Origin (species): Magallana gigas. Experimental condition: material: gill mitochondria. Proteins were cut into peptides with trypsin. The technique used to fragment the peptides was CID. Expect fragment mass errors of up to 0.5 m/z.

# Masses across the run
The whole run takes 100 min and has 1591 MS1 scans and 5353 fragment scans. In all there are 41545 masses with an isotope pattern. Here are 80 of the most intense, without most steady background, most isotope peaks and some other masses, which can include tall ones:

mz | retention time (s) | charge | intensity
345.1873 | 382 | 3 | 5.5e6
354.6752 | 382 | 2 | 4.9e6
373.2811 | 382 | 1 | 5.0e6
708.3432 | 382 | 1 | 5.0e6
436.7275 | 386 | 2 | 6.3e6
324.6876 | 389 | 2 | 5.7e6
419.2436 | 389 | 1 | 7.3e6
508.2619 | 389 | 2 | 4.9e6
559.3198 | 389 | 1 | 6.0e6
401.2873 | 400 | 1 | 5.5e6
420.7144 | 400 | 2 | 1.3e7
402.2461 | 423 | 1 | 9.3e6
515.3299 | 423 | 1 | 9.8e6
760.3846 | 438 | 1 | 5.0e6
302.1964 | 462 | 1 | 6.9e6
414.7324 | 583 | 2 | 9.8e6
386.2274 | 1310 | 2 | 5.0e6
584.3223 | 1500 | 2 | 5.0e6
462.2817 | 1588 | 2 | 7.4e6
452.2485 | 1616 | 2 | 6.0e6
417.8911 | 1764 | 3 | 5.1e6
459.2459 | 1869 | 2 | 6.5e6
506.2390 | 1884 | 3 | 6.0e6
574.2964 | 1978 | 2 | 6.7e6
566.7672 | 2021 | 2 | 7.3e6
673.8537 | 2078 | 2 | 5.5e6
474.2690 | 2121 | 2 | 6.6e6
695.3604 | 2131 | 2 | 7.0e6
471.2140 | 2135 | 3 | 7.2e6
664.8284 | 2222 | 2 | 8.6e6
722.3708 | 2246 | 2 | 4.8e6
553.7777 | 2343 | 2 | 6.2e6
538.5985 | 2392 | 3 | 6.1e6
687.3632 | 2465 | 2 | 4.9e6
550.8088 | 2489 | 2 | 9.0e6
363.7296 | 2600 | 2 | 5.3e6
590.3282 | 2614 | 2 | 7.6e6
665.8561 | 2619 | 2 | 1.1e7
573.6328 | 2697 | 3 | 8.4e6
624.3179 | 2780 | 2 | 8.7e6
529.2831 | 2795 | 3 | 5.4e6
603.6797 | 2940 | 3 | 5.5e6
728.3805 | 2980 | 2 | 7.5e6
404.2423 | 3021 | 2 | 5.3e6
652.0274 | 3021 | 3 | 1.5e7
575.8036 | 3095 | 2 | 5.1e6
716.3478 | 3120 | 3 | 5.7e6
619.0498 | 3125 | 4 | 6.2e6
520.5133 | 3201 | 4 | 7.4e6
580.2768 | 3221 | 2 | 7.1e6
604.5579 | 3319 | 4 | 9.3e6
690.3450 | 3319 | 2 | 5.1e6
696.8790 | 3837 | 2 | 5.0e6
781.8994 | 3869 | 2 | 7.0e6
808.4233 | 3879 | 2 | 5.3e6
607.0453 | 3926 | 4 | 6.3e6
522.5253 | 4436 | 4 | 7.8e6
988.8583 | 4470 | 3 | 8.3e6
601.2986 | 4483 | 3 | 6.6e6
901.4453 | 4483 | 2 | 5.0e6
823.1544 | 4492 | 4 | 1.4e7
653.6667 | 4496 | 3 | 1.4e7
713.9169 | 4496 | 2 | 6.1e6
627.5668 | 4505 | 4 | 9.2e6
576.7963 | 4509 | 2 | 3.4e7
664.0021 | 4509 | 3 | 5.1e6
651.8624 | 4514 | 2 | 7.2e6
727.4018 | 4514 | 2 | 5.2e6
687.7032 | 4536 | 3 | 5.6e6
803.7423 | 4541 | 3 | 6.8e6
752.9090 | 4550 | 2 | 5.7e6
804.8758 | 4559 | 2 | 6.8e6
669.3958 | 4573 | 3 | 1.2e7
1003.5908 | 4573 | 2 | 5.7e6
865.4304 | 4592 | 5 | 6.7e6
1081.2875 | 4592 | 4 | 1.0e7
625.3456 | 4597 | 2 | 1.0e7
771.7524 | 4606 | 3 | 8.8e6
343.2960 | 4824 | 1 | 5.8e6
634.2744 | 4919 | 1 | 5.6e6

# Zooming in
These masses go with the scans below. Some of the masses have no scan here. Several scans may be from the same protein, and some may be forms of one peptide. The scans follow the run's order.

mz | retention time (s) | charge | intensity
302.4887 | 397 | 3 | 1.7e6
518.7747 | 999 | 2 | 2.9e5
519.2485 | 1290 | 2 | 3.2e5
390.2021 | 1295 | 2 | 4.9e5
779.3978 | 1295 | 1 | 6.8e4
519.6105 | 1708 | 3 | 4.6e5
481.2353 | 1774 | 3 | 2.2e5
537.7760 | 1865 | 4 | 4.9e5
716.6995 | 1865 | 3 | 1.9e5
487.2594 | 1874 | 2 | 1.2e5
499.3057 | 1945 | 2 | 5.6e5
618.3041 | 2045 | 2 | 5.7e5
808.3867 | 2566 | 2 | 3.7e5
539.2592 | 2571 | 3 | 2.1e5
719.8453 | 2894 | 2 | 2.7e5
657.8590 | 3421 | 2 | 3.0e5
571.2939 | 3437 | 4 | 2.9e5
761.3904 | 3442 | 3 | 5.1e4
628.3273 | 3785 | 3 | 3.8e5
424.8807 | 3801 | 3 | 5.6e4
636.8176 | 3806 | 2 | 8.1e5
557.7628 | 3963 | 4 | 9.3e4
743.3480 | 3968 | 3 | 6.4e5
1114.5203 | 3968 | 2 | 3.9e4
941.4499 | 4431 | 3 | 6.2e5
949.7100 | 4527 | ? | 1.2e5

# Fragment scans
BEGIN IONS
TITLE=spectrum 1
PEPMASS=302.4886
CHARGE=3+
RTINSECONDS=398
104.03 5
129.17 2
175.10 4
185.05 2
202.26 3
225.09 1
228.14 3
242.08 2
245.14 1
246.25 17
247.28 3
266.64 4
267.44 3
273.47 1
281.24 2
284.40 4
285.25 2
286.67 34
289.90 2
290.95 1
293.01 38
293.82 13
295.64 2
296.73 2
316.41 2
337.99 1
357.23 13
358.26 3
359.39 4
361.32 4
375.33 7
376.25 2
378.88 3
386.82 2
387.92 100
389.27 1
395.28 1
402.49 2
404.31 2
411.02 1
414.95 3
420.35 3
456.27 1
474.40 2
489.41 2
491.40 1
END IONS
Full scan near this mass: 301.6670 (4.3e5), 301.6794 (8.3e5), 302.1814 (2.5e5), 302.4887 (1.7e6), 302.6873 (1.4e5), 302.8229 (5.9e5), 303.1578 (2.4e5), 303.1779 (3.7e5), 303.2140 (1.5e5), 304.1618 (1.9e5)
Interpretation: unknown

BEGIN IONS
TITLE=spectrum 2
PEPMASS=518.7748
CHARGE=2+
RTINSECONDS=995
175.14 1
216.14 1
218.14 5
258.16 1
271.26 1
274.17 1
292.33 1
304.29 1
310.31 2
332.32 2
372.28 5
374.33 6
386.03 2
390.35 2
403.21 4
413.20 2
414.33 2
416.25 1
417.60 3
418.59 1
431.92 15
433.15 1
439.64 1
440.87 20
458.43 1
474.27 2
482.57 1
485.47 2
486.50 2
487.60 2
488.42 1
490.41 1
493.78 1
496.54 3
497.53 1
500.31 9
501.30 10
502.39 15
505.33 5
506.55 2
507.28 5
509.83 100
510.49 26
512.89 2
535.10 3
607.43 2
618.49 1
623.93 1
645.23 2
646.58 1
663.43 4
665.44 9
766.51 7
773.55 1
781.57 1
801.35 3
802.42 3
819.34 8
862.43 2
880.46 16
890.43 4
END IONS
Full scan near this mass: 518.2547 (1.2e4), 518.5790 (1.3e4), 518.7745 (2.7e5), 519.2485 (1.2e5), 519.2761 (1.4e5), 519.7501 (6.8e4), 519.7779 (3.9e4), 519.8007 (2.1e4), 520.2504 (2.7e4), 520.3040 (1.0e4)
Interpretation: GVNTYQGVAK (confidence 99%)
Identified fragments: y2+ 218.14, b4+ 372.28, y4+ 374.33, y8-H2O++ 431.92, y8++ 440.87, y5+ 502.39, a5+ 507.28, precursor-H2O++ 509.83, b6-H2O+ 645.23, b6+ 663.43, y6+ 665.44, y7+ 766.51, b8-H2O+ 801.35, b8-NH3+ 802.42, b8+ 819.34, y8+ 880.46, b9+ 890.43

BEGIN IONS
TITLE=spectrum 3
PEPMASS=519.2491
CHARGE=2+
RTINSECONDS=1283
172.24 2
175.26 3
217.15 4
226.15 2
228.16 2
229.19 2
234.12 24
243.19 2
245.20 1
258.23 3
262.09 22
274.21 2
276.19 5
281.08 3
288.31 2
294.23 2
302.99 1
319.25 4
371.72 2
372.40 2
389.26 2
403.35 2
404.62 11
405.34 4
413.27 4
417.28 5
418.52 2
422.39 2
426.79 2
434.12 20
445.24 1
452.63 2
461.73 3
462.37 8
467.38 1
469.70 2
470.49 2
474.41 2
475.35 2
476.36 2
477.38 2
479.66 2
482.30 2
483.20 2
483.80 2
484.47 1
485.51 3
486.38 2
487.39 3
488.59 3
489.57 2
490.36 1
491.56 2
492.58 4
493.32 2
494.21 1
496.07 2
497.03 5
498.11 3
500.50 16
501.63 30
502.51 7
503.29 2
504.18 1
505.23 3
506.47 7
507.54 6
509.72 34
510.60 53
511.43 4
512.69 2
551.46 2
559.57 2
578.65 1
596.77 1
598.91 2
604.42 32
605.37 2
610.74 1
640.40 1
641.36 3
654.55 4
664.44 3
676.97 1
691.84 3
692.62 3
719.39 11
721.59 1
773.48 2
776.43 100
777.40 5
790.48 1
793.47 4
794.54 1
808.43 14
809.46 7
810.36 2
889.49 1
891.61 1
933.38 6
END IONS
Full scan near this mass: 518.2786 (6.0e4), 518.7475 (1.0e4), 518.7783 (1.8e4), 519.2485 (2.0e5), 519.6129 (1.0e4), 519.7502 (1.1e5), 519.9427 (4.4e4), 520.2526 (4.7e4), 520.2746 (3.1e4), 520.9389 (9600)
Interpretation: NFGDPSTATK (confidence 99%)
Identified fragments: a2+ 234.12, b2+ 262.09, b4-NH3+ 417.28, b4+ 434.12, y9++ 462.37, precursor-H2O++ 510.60, y6+ 604.42, y6+ isotope 605.37, y7+ or b7+ 719.39, y8+ 776.43, y8+ isotope 777.40

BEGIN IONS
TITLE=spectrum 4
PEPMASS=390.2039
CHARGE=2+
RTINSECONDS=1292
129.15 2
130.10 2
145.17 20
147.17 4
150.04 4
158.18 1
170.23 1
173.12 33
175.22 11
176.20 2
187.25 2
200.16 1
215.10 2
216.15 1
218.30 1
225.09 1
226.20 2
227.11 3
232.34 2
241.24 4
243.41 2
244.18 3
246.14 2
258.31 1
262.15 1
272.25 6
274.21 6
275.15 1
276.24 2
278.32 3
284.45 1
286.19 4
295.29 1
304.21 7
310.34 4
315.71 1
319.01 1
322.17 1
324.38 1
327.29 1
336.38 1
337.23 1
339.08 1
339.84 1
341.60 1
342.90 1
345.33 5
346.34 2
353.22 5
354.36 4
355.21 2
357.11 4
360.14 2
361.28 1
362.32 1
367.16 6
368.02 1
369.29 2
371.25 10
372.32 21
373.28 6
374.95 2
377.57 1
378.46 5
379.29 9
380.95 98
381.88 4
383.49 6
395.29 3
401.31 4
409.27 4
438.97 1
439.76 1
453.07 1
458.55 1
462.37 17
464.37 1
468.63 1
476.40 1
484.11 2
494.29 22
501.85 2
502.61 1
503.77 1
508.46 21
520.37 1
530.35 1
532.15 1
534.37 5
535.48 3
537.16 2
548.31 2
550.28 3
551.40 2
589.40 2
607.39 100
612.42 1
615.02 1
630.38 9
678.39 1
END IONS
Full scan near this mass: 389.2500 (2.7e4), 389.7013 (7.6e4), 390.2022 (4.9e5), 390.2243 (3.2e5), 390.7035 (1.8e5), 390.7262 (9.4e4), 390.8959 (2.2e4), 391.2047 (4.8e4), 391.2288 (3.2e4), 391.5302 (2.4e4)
Interpretation: TAIDTKM (confidence 99%)
Identified fragments: a2+ 145.17, y1+ 150.04, b2+ 173.12, y2+ 278.32, b3+ 286.19, y5++ 304.21, y3+ 379.29, precursor-H2O++ 380.95, b4+ 401.31, y4+ 494.29, y5+ 607.39, b6+ 630.38

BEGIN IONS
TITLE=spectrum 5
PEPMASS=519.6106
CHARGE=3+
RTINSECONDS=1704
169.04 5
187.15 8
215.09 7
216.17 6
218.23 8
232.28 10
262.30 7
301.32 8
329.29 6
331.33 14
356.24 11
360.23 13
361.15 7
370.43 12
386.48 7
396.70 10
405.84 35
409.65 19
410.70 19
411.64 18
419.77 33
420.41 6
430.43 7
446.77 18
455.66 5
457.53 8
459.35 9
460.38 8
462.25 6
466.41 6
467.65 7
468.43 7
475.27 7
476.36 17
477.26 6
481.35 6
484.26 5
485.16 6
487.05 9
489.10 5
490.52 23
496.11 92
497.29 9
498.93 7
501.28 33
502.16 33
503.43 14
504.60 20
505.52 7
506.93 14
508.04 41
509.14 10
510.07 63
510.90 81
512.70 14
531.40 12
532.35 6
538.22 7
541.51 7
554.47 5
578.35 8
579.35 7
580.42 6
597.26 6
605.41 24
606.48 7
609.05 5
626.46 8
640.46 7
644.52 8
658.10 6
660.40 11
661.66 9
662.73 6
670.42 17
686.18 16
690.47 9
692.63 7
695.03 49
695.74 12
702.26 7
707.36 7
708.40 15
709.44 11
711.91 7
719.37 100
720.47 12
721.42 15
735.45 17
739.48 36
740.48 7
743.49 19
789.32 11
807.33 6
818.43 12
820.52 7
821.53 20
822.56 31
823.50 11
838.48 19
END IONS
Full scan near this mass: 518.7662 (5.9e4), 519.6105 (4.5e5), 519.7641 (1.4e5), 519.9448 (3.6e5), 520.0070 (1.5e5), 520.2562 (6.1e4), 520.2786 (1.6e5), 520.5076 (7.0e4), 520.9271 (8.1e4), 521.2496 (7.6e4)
Interpretation: APTKVEIVNEEEAK (confidence 99%)
Identified fragments: b2+ 169.04, y2+ 218.23, b7++ 370.43, y7++ 409.65, b8++ 419.77, y8++ 466.41, y4+ 476.36, y4+ isotope 477.26, y13+++ 496.11, y5+ 605.41, y5+ isotope 606.48, b6+ 626.46, y11++ 644.52, b12++ 670.42, y12++ 695.03, y6+ 719.37, y6+ isotope 720.47, b7+ 739.48, b7+ isotope 740.48, y13++ 743.49, y7+ 818.43, b8+ 838.48

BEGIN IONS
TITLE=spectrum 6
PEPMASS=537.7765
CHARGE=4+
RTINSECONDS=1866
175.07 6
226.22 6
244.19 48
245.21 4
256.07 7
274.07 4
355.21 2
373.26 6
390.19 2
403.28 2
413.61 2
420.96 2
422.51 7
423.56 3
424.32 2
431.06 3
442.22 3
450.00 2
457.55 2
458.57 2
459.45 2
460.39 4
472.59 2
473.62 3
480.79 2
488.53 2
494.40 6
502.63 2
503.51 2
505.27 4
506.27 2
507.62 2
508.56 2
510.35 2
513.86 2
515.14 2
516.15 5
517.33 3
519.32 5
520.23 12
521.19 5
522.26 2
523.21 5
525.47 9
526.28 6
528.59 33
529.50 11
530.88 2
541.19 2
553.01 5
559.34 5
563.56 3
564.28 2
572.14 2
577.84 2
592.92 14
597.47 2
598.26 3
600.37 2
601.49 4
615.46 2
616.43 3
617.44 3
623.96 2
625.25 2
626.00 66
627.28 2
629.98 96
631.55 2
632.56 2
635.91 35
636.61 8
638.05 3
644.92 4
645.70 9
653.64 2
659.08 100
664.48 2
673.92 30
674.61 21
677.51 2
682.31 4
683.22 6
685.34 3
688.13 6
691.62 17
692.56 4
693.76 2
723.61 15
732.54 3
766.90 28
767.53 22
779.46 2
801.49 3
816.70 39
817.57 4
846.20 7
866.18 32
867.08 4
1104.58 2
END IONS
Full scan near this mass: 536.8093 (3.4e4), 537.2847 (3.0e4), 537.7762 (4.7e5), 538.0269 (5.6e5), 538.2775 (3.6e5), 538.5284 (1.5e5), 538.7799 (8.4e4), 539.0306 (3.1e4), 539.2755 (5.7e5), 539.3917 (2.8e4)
Interpretation: SSVVSVGGKPYEDQKEVDPK (confidence 99%)
Identified fragments: b2+ 175.07, y2+ 244.19, b3+ 274.07, b4+ 373.26, b5-H2O+ 442.22, b5+ 460.39, b6+ 559.34, y16+++ 592.92, b7+ 616.43, y10++ 626.00, b18+++ 635.91, y18+++ 659.08, y11++ 674.61, y13++ 766.90, b9+ 801.49

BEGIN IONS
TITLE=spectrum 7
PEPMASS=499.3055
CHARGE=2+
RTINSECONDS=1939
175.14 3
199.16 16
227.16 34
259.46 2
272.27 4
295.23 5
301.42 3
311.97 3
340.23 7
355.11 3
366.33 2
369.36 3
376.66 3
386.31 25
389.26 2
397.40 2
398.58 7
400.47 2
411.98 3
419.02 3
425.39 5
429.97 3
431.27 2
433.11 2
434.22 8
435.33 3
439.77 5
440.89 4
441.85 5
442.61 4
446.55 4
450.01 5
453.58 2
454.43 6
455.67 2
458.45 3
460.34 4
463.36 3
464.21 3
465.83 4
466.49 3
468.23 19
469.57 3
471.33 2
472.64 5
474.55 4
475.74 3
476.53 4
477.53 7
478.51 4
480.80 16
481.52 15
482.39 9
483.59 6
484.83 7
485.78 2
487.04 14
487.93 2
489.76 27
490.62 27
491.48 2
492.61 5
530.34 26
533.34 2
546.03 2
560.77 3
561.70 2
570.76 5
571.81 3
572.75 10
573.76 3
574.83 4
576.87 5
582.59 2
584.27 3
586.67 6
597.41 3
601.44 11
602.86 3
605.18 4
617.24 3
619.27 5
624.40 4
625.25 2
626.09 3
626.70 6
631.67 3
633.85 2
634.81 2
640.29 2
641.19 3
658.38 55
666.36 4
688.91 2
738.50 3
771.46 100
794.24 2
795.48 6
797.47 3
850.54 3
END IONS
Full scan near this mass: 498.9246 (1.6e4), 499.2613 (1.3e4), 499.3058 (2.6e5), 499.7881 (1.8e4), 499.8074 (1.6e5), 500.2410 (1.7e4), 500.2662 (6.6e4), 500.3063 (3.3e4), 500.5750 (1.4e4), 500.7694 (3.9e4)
Interpretation: ILIGAPANTK (confidence 85%) or none of these (confidence 15%)
Identified fragments: a2+ 199.16, b2+ 227.16, b3+ 340.23, y8++ 386.31, b5+ 468.23, y5+ 530.34, y6+ 601.44, y7+ 658.38, y8+ 771.46

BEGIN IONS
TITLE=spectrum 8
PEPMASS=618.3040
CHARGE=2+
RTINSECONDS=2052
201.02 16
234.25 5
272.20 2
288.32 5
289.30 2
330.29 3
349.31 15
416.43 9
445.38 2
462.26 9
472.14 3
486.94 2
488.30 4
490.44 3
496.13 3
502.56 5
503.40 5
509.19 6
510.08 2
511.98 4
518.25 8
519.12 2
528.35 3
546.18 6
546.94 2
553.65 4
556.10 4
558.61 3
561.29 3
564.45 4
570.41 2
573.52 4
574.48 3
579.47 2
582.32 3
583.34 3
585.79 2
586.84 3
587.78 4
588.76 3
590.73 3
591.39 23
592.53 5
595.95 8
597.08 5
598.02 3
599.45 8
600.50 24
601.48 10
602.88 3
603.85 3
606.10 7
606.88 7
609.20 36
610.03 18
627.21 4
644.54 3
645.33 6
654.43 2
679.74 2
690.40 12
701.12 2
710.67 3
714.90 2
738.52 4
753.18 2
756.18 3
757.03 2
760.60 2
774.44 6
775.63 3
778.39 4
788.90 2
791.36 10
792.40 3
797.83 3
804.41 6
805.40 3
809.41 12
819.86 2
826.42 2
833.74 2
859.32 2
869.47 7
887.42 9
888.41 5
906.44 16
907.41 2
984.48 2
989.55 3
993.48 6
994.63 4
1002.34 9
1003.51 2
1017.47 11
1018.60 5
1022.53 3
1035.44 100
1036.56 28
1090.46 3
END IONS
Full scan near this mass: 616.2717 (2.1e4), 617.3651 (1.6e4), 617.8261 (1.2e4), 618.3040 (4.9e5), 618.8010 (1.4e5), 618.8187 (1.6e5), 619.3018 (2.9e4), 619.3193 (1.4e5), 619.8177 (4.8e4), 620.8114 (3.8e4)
Interpretation: TVEDTVEIDSK (confidence 99%)
Identified fragments: b2+ 201.02, y2+ 234.25, b3+ 330.29, y3+ 349.31, y4+ 462.26, y9++ or a5+ 518.25, b5+ 546.18, y5+ 591.39, y5+ isotope 592.53, precursor-H2O++ 609.20, b6-H2O+ 627.21, b6+ 645.33, y6+ 690.40, y7+ 791.36, y7+ isotope 792.40, b8-H2O+ 869.47, b8+ 887.42, y8+ 906.44, y8+ isotope 907.41, b9-H2O+ 984.48, b9+ 1002.34, b9+ isotope 1003.51, y9-H2O+ 1017.47, y9-H2O+ isotope 1018.60, y9+ 1035.44, y9+ isotope 1036.56

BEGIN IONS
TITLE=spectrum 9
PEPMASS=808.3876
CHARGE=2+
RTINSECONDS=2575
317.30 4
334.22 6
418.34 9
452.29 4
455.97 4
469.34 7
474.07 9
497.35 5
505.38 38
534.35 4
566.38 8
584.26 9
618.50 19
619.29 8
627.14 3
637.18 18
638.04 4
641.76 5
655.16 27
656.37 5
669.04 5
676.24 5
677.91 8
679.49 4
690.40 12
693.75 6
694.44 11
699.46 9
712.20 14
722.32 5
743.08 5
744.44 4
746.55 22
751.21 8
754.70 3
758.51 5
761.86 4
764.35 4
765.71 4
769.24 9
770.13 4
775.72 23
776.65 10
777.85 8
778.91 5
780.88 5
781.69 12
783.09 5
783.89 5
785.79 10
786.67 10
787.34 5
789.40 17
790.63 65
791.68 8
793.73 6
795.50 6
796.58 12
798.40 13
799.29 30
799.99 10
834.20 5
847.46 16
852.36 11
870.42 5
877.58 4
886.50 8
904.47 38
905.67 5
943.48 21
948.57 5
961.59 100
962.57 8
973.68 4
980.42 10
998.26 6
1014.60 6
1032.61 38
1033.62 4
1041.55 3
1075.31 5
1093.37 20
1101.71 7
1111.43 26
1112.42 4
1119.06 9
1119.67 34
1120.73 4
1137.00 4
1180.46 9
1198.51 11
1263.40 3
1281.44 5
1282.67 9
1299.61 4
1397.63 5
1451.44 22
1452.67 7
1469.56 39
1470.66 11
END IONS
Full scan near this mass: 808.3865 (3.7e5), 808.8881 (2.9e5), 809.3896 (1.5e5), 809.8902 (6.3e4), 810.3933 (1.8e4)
Interpretation: SMDYSAGGTQISTGIK (confidence 99%)
Identified fragments: y3+ 317.30, b3+ 334.22, y4+ 418.34, b4+ 497.35, y5+ 505.38, b5+ 584.26, y6+ 618.50, a6+ 627.14, b6-H2O+ 637.18, b6-H2O+ isotope 638.04, b6+ 655.16, b7-H2O+ 694.44, y14++ 699.46, b7+ 712.20, y7+ 746.55, b8-H2O+ 751.21, b8+ 769.24, b8+ isotope 770.13, precursor-H2O++ 799.29, y8+ 847.46, b9-H2O+ 852.36, b9+ 870.42, y9-H2O+ 886.50, y9+ 904.47, y10-H2O+ 943.48, y10+ 961.59, y10+ isotope 962.57, b10-H2O+ 980.42, b10+ 998.26, y11-H2O+ 1014.60, y11+ 1032.61, y11+ isotope 1033.62, b11-H2O+ 1093.37, y12-H2O+ 1101.71, b11+ 1111.43, b11+ isotope 1112.42, y12+ 1119.67, y12+ isotope 1120.73, b12-H2O+ 1180.46, b12+ 1198.51, b13-H2O+ 1281.44, y13+ 1282.67, b13+ 1299.61, y14+ 1397.63, b15+ 1469.56, b15+ isotope 1470.66

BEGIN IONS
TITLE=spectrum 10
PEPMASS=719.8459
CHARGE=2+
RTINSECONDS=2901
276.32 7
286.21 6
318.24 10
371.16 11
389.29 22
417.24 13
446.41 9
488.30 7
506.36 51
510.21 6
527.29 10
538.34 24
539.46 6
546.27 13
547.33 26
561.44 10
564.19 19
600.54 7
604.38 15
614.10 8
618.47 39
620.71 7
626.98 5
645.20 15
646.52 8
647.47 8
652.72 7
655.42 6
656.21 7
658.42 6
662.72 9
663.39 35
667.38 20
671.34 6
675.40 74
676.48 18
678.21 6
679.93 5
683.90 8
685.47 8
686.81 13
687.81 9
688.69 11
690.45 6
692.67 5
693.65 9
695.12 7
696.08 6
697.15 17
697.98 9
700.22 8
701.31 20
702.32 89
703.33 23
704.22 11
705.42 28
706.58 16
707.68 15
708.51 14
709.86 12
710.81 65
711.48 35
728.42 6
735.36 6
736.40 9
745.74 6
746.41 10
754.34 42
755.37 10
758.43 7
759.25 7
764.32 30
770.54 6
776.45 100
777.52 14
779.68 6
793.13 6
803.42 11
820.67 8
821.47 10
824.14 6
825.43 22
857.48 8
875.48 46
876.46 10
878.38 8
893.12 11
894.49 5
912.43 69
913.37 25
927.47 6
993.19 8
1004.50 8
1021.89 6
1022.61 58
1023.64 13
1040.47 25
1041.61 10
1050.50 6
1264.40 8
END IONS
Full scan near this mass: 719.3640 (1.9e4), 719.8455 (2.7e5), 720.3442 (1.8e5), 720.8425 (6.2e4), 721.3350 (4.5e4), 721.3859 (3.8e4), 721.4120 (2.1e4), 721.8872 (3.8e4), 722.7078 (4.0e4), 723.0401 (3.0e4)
Interpretation: SDDVFVTGGDGTLR (confidence 99%)
Identified fragments: b3+ 318.24, y3+ 389.29, b4+ 417.24, y4+ 446.41, b5-H2O+ 546.27, y5+ 561.44, b5+ 564.19, y6+ 618.47, y7-NH3+ 658.42, b6+ 663.39, y7+ 675.40, precursor-H2O++ 710.81, a7+ 736.40, b7-H2O+ 746.41, y8-H2O+ 758.43, b7+ 764.32, y8+ 776.45, y8+ isotope 777.52, b8-H2O+ 803.42, b8+ 821.47, y9-H2O+ 857.48, y9+ 875.48, y9+ isotope 876.46, b9+ 878.38, y10-H2O+ 1004.50, y10+ 1022.61, y10+ isotope 1023.64, b11+ 1050.50

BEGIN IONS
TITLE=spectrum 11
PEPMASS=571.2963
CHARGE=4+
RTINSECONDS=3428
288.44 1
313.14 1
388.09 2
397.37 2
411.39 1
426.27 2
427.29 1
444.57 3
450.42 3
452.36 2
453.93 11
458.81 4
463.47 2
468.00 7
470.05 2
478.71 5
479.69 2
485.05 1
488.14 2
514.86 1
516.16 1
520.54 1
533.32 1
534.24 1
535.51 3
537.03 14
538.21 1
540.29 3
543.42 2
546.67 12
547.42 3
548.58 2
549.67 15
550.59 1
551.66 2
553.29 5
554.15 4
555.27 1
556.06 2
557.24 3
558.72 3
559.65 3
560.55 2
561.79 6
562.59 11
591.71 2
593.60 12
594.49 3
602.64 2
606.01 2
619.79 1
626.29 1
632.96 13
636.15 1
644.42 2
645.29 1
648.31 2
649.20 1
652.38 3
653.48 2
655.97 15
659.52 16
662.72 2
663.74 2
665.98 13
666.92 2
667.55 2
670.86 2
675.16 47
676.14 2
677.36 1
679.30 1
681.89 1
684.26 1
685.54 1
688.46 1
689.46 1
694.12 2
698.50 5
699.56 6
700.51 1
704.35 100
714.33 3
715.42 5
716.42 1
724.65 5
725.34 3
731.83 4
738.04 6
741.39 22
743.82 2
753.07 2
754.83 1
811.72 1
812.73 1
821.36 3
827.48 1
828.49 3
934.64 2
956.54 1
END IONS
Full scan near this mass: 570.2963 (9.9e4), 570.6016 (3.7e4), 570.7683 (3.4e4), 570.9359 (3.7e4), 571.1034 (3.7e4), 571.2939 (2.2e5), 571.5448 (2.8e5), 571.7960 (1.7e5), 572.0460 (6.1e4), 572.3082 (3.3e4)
Interpretation: ATDVDRYIYLNALAERNER (confidence 99%)
Identified fragments: y9++ 537.03, b9++ 549.67, y10++ 593.60, b10++ 606.01, y15+++ 632.96, y16+++ or y11-H2O++ 665.98, y11++ 675.16, y17+++ 704.35, b7+ 821.36

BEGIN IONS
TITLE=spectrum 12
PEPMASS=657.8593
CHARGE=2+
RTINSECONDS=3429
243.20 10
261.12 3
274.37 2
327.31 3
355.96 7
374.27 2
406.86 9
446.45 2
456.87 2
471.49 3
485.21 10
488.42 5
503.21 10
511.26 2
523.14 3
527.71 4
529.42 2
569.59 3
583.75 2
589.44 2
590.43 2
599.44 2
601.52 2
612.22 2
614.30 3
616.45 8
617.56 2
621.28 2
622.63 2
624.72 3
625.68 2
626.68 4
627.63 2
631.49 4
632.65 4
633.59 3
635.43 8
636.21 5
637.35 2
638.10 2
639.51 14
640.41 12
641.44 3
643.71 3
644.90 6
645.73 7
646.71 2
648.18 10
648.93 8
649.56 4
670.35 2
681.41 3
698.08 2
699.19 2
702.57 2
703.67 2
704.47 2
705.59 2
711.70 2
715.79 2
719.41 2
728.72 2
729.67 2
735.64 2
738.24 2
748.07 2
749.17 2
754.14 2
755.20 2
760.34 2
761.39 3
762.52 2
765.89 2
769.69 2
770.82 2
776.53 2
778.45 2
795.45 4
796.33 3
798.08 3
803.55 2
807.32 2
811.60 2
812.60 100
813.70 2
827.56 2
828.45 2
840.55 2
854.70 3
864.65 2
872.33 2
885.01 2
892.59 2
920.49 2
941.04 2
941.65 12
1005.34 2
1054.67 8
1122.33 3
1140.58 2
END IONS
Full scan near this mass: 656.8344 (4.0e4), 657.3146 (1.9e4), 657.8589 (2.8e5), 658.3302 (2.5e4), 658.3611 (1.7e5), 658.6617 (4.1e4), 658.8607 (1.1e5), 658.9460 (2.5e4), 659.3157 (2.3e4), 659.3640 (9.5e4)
Interpretation: EMLEPVQTLVR (confidence 99%)
Identified fragments: b2-H2O+ 243.20, b2+ 261.12, y7++ 406.86, b4-H2O+ 485.21, y4+ 488.42, b4+ 503.21, y5+ 616.45, y5+ isotope 617.56, b6-H2O+ 681.41, y7+ 812.60, y7+ isotope 813.70, y8+ 941.65, y9+ 1054.67, b10+ 1140.58

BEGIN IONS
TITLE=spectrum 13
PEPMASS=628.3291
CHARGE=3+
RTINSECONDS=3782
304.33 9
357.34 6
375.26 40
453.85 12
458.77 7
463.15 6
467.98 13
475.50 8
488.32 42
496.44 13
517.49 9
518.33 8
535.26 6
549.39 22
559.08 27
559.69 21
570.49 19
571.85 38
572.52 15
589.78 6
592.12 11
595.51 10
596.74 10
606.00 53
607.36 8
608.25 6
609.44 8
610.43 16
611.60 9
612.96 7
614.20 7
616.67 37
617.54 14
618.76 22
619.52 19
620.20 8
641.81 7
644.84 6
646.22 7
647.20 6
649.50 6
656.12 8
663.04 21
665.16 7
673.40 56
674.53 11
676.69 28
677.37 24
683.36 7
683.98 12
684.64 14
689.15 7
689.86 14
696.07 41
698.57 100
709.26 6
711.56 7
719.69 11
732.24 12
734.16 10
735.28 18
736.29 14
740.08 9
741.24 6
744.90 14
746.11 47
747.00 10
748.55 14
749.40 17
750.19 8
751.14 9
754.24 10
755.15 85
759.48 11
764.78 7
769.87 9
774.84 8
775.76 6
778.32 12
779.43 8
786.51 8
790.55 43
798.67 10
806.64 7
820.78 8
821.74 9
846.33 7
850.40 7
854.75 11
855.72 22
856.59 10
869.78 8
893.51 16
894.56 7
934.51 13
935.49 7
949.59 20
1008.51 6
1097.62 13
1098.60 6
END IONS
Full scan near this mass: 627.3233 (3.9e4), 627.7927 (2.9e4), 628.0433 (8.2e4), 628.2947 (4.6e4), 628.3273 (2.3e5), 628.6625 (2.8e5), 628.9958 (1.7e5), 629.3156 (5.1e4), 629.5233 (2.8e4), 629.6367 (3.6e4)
Compared with scan 11, this peptide measures about 399.19 Da lighter. Shared peaks include scan 11's b9++ and b10++. Shifted by that mass, divided by the ion's charge: that scan's y11++ to 475.50 (y8++ here).
Interpretation: ATDVDRYIYLNALAER (confidence 99%)
Identified fragments: y2+ 304.33, y3+ 375.26, b8++ 467.98, y8++ 475.50, y4+ 488.32, b9++ 549.39, b10++ 606.00, b11++ 663.04, y6+ 673.40, y6+ isotope 674.53, b12++ 698.57, b13-H2O++ 746.11, b13++ 755.15, y7+ 786.51, b14++ 790.55, y13++ 798.67, b8+ 934.51, b8+ isotope 935.49, y8+ 949.59, b9+ 1097.62, b9+ isotope 1098.60

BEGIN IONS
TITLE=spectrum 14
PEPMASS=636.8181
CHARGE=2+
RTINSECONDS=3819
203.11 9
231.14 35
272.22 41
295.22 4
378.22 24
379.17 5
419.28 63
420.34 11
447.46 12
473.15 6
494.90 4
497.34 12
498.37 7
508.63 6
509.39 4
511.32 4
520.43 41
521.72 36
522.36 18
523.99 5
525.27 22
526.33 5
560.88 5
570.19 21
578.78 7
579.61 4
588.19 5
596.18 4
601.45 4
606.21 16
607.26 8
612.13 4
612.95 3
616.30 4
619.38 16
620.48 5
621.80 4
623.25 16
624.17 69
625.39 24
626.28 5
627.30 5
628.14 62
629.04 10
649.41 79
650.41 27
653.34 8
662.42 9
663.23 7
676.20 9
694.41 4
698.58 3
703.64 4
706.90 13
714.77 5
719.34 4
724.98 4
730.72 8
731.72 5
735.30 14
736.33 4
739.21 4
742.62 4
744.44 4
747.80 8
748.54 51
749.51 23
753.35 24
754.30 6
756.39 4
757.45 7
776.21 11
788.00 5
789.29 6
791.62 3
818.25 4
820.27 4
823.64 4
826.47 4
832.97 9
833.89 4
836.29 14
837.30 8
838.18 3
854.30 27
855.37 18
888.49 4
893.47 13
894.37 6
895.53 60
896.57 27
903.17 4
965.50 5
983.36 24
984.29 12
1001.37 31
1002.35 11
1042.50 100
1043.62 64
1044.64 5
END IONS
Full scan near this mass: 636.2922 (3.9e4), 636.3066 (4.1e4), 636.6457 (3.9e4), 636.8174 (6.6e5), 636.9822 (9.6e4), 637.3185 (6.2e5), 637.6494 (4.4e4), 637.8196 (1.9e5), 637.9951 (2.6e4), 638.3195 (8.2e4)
Interpretation: TEFFVETFPR (confidence 99%)
Identified fragments: a2+ 203.11, b2+ 231.14, y2+ 272.22, b3+ 378.22, b3+ isotope 379.17, y3+ 419.28, y3+ isotope 420.34, a4+ 497.34, y4+ 520.43, y8++ 521.72, b4+ 525.27, b4+ isotope 526.33, precursor-H2O++ 628.14, y5+ 649.41, y5+ isotope 650.41, b6-H2O+ 735.30, b6-H2O+ isotope 736.33, y6+ 748.54, y6+ isotope 749.51, b6+ 753.35, b6+ isotope 754.30, a7+ 826.47, b7+ 854.30, b7+ isotope 855.37, y7+ 895.53, y7+ isotope 896.57, b8+ 1001.37, b8+ isotope 1002.35, y8+ 1042.50, y8+ isotope 1043.62

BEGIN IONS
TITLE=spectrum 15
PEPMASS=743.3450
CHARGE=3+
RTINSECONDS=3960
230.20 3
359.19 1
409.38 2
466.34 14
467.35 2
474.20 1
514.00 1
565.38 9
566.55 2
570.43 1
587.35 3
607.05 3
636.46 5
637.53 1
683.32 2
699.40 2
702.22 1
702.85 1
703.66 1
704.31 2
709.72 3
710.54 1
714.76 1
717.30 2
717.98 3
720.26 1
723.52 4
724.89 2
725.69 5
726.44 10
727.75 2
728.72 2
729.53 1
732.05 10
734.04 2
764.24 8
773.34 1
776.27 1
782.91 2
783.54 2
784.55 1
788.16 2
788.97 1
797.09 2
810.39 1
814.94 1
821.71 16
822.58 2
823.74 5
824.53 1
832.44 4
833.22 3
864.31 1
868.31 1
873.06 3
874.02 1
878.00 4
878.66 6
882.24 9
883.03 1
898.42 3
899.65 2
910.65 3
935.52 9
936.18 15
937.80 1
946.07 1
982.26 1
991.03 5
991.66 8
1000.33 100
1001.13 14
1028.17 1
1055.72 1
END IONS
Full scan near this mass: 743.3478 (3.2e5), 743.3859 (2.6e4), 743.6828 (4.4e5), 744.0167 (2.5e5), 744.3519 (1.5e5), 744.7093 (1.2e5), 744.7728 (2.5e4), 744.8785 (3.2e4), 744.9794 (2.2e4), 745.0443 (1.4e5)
Interpretation: TQEDIDANEWKDFAVGAYR (confidence 99%)
Identified fragments: b2+ 230.20, y4+ 466.34, y4+ isotope 467.35, y5+ 565.38, y5+ isotope 566.55, b5+ 587.35, y10++ 607.05, y6+ 636.46, y6+ isotope 637.53, b12++ 723.52, y12++ 728.72, y13++ 764.24, y7+ 783.54, y7+ isotope 784.55, b13++ 797.09, y14++ 821.71, b14++ 832.44, b15-H2O++ 873.06, y15++ 878.00, b15++ 882.24, y8+ 898.42, b16++ 910.65, y16++ 935.52, y17-H2O++ 991.03, y17++ 1000.33

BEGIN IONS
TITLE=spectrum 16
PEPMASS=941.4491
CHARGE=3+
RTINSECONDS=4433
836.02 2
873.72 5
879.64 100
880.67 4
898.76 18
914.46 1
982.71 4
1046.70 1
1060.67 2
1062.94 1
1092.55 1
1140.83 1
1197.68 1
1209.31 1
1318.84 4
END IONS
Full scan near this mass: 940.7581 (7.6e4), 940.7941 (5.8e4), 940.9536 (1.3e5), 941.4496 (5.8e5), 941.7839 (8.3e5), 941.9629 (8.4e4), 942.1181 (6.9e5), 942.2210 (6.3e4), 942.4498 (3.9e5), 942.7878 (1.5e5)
Interpretation: SVPGTDSSQPGAYFGYSLATGVFDRDK (confidence 60%) or none of these (confidence 40%)
Identified fragments: y25+++ 879.64, b18-H2O++ 898.76, y18++ 982.71, y25++ 1318.84

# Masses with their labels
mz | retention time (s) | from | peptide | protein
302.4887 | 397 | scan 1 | no label | -
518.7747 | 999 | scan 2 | GVNTYQGVAK | Thioredoxin domain-containing protein (A0A8W8HSJ8)
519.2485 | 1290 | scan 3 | NFGDPSTATK | Integrin alpha first immunoglubulin-like domain-containing protein (A0A8W8MEH1)
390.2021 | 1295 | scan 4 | TAIDTKM | Amino acid transporter (A0A8W8MCM7)
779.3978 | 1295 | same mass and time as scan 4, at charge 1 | TAIDTKM | Amino acid transporter (A0A8W8MCM7)
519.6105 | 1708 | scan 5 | APTKVEIVNEEEAK | Fibropellin-1 (A0A8W8MEQ3)
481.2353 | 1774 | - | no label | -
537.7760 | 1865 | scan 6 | SSVVSVGGKPYEDQKEVDPK | Integrin alpha first immunoglubulin-like domain-containing protein (A0A8W8MEH1)
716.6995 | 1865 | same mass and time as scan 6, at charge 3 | SSVVSVGGKPYEDQKEVDPK | Integrin alpha first immunoglubulin-like domain-containing protein (A0A8W8MEH1)
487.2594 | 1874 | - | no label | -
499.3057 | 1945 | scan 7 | ILIGAPANTK | Integrin alpha first immunoglubulin-like domain-containing protein (A0A8W8MEH1)
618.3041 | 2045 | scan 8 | TVEDTVEIDSK | Fibropellin-1 (A0A8W8MEQ3)
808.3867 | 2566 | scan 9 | SMDYSAGGTQISTGIK | Fibropellin-1 (A0A8W8MEQ3)
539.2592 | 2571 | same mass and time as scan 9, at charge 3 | SMDYSAGGTQISTGIK | Fibropellin-1 (A0A8W8MEQ3)
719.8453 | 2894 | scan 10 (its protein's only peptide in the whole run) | SDDVFVTGGDGTLR | Cilia- and flagella-associated protein 52 (K1RDT2) (rests on one peptide)
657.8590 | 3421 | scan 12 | EMLEPVQTLVR | Thioredoxin domain-containing protein (A0A8W8HSJ8)
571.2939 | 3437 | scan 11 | ATDVDRYIYLNALAERNER | Malic enzyme (A0A8W8JA78)
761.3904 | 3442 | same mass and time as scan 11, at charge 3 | ATDVDRYIYLNALAERNER | Malic enzyme (A0A8W8JA78)
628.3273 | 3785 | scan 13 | ATDVDRYIYLNALAER | Malic enzyme (A0A8W8JA78)
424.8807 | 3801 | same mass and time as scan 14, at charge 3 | TEFFVETFPR | Integrin alpha first immunoglubulin-like domain-containing protein (A0A8W8MHK6)
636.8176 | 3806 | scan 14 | TEFFVETFPR | Integrin alpha first immunoglubulin-like domain-containing protein (A0A8W8MHK6)
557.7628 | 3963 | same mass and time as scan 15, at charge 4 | TQEDIDANEWKDFAVGAYR | Integrin alpha first immunoglubulin-like domain-containing protein (A0A8W8MEH1)
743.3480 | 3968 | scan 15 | TQEDIDANEWKDFAVGAYR | Integrin alpha first immunoglubulin-like domain-containing protein (A0A8W8MEH1)
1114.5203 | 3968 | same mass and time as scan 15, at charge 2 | TQEDIDANEWKDFAVGAYR | Integrin alpha first immunoglubulin-like domain-containing protein (A0A8W8MEH1)
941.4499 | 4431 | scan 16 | SVPGTDSSQPGAYFGYSLATGVFDRDK (uncertain) | Integrin alpha first immunoglubulin-like domain-containing protein (A0A8W8MHK6), if the peptide is right
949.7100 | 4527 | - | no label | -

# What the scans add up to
- Scans 2 and 12: 2 peptides of Thioredoxin domain-containing protein (A0A8W8HSJ8, Magallana gigas). These scans cover residues 583-592 and 691-701 of its 941 residues.
- Scans 3, 6, 7 and 15: 4 peptides of Integrin alpha first immunoglubulin-like domain-containing protein (A0A8W8MEH1, Magallana gigas). These scans cover residues 54-63, 414-432, 630-639 and 736-755 of its 979 residues.
- Scans 5, 8 and 9: 3 peptides of Fibropellin-1 (A0A8W8MEQ3, Magallana gigas). These scans cover residues 255-270, 364-377 and 387-397 of its 953 residues.
- Scans 11 and 13: 2 peptides of Malic enzyme (A0A8W8JA78, Magallana gigas). These scans cover residues 108-126 of its 608 residues.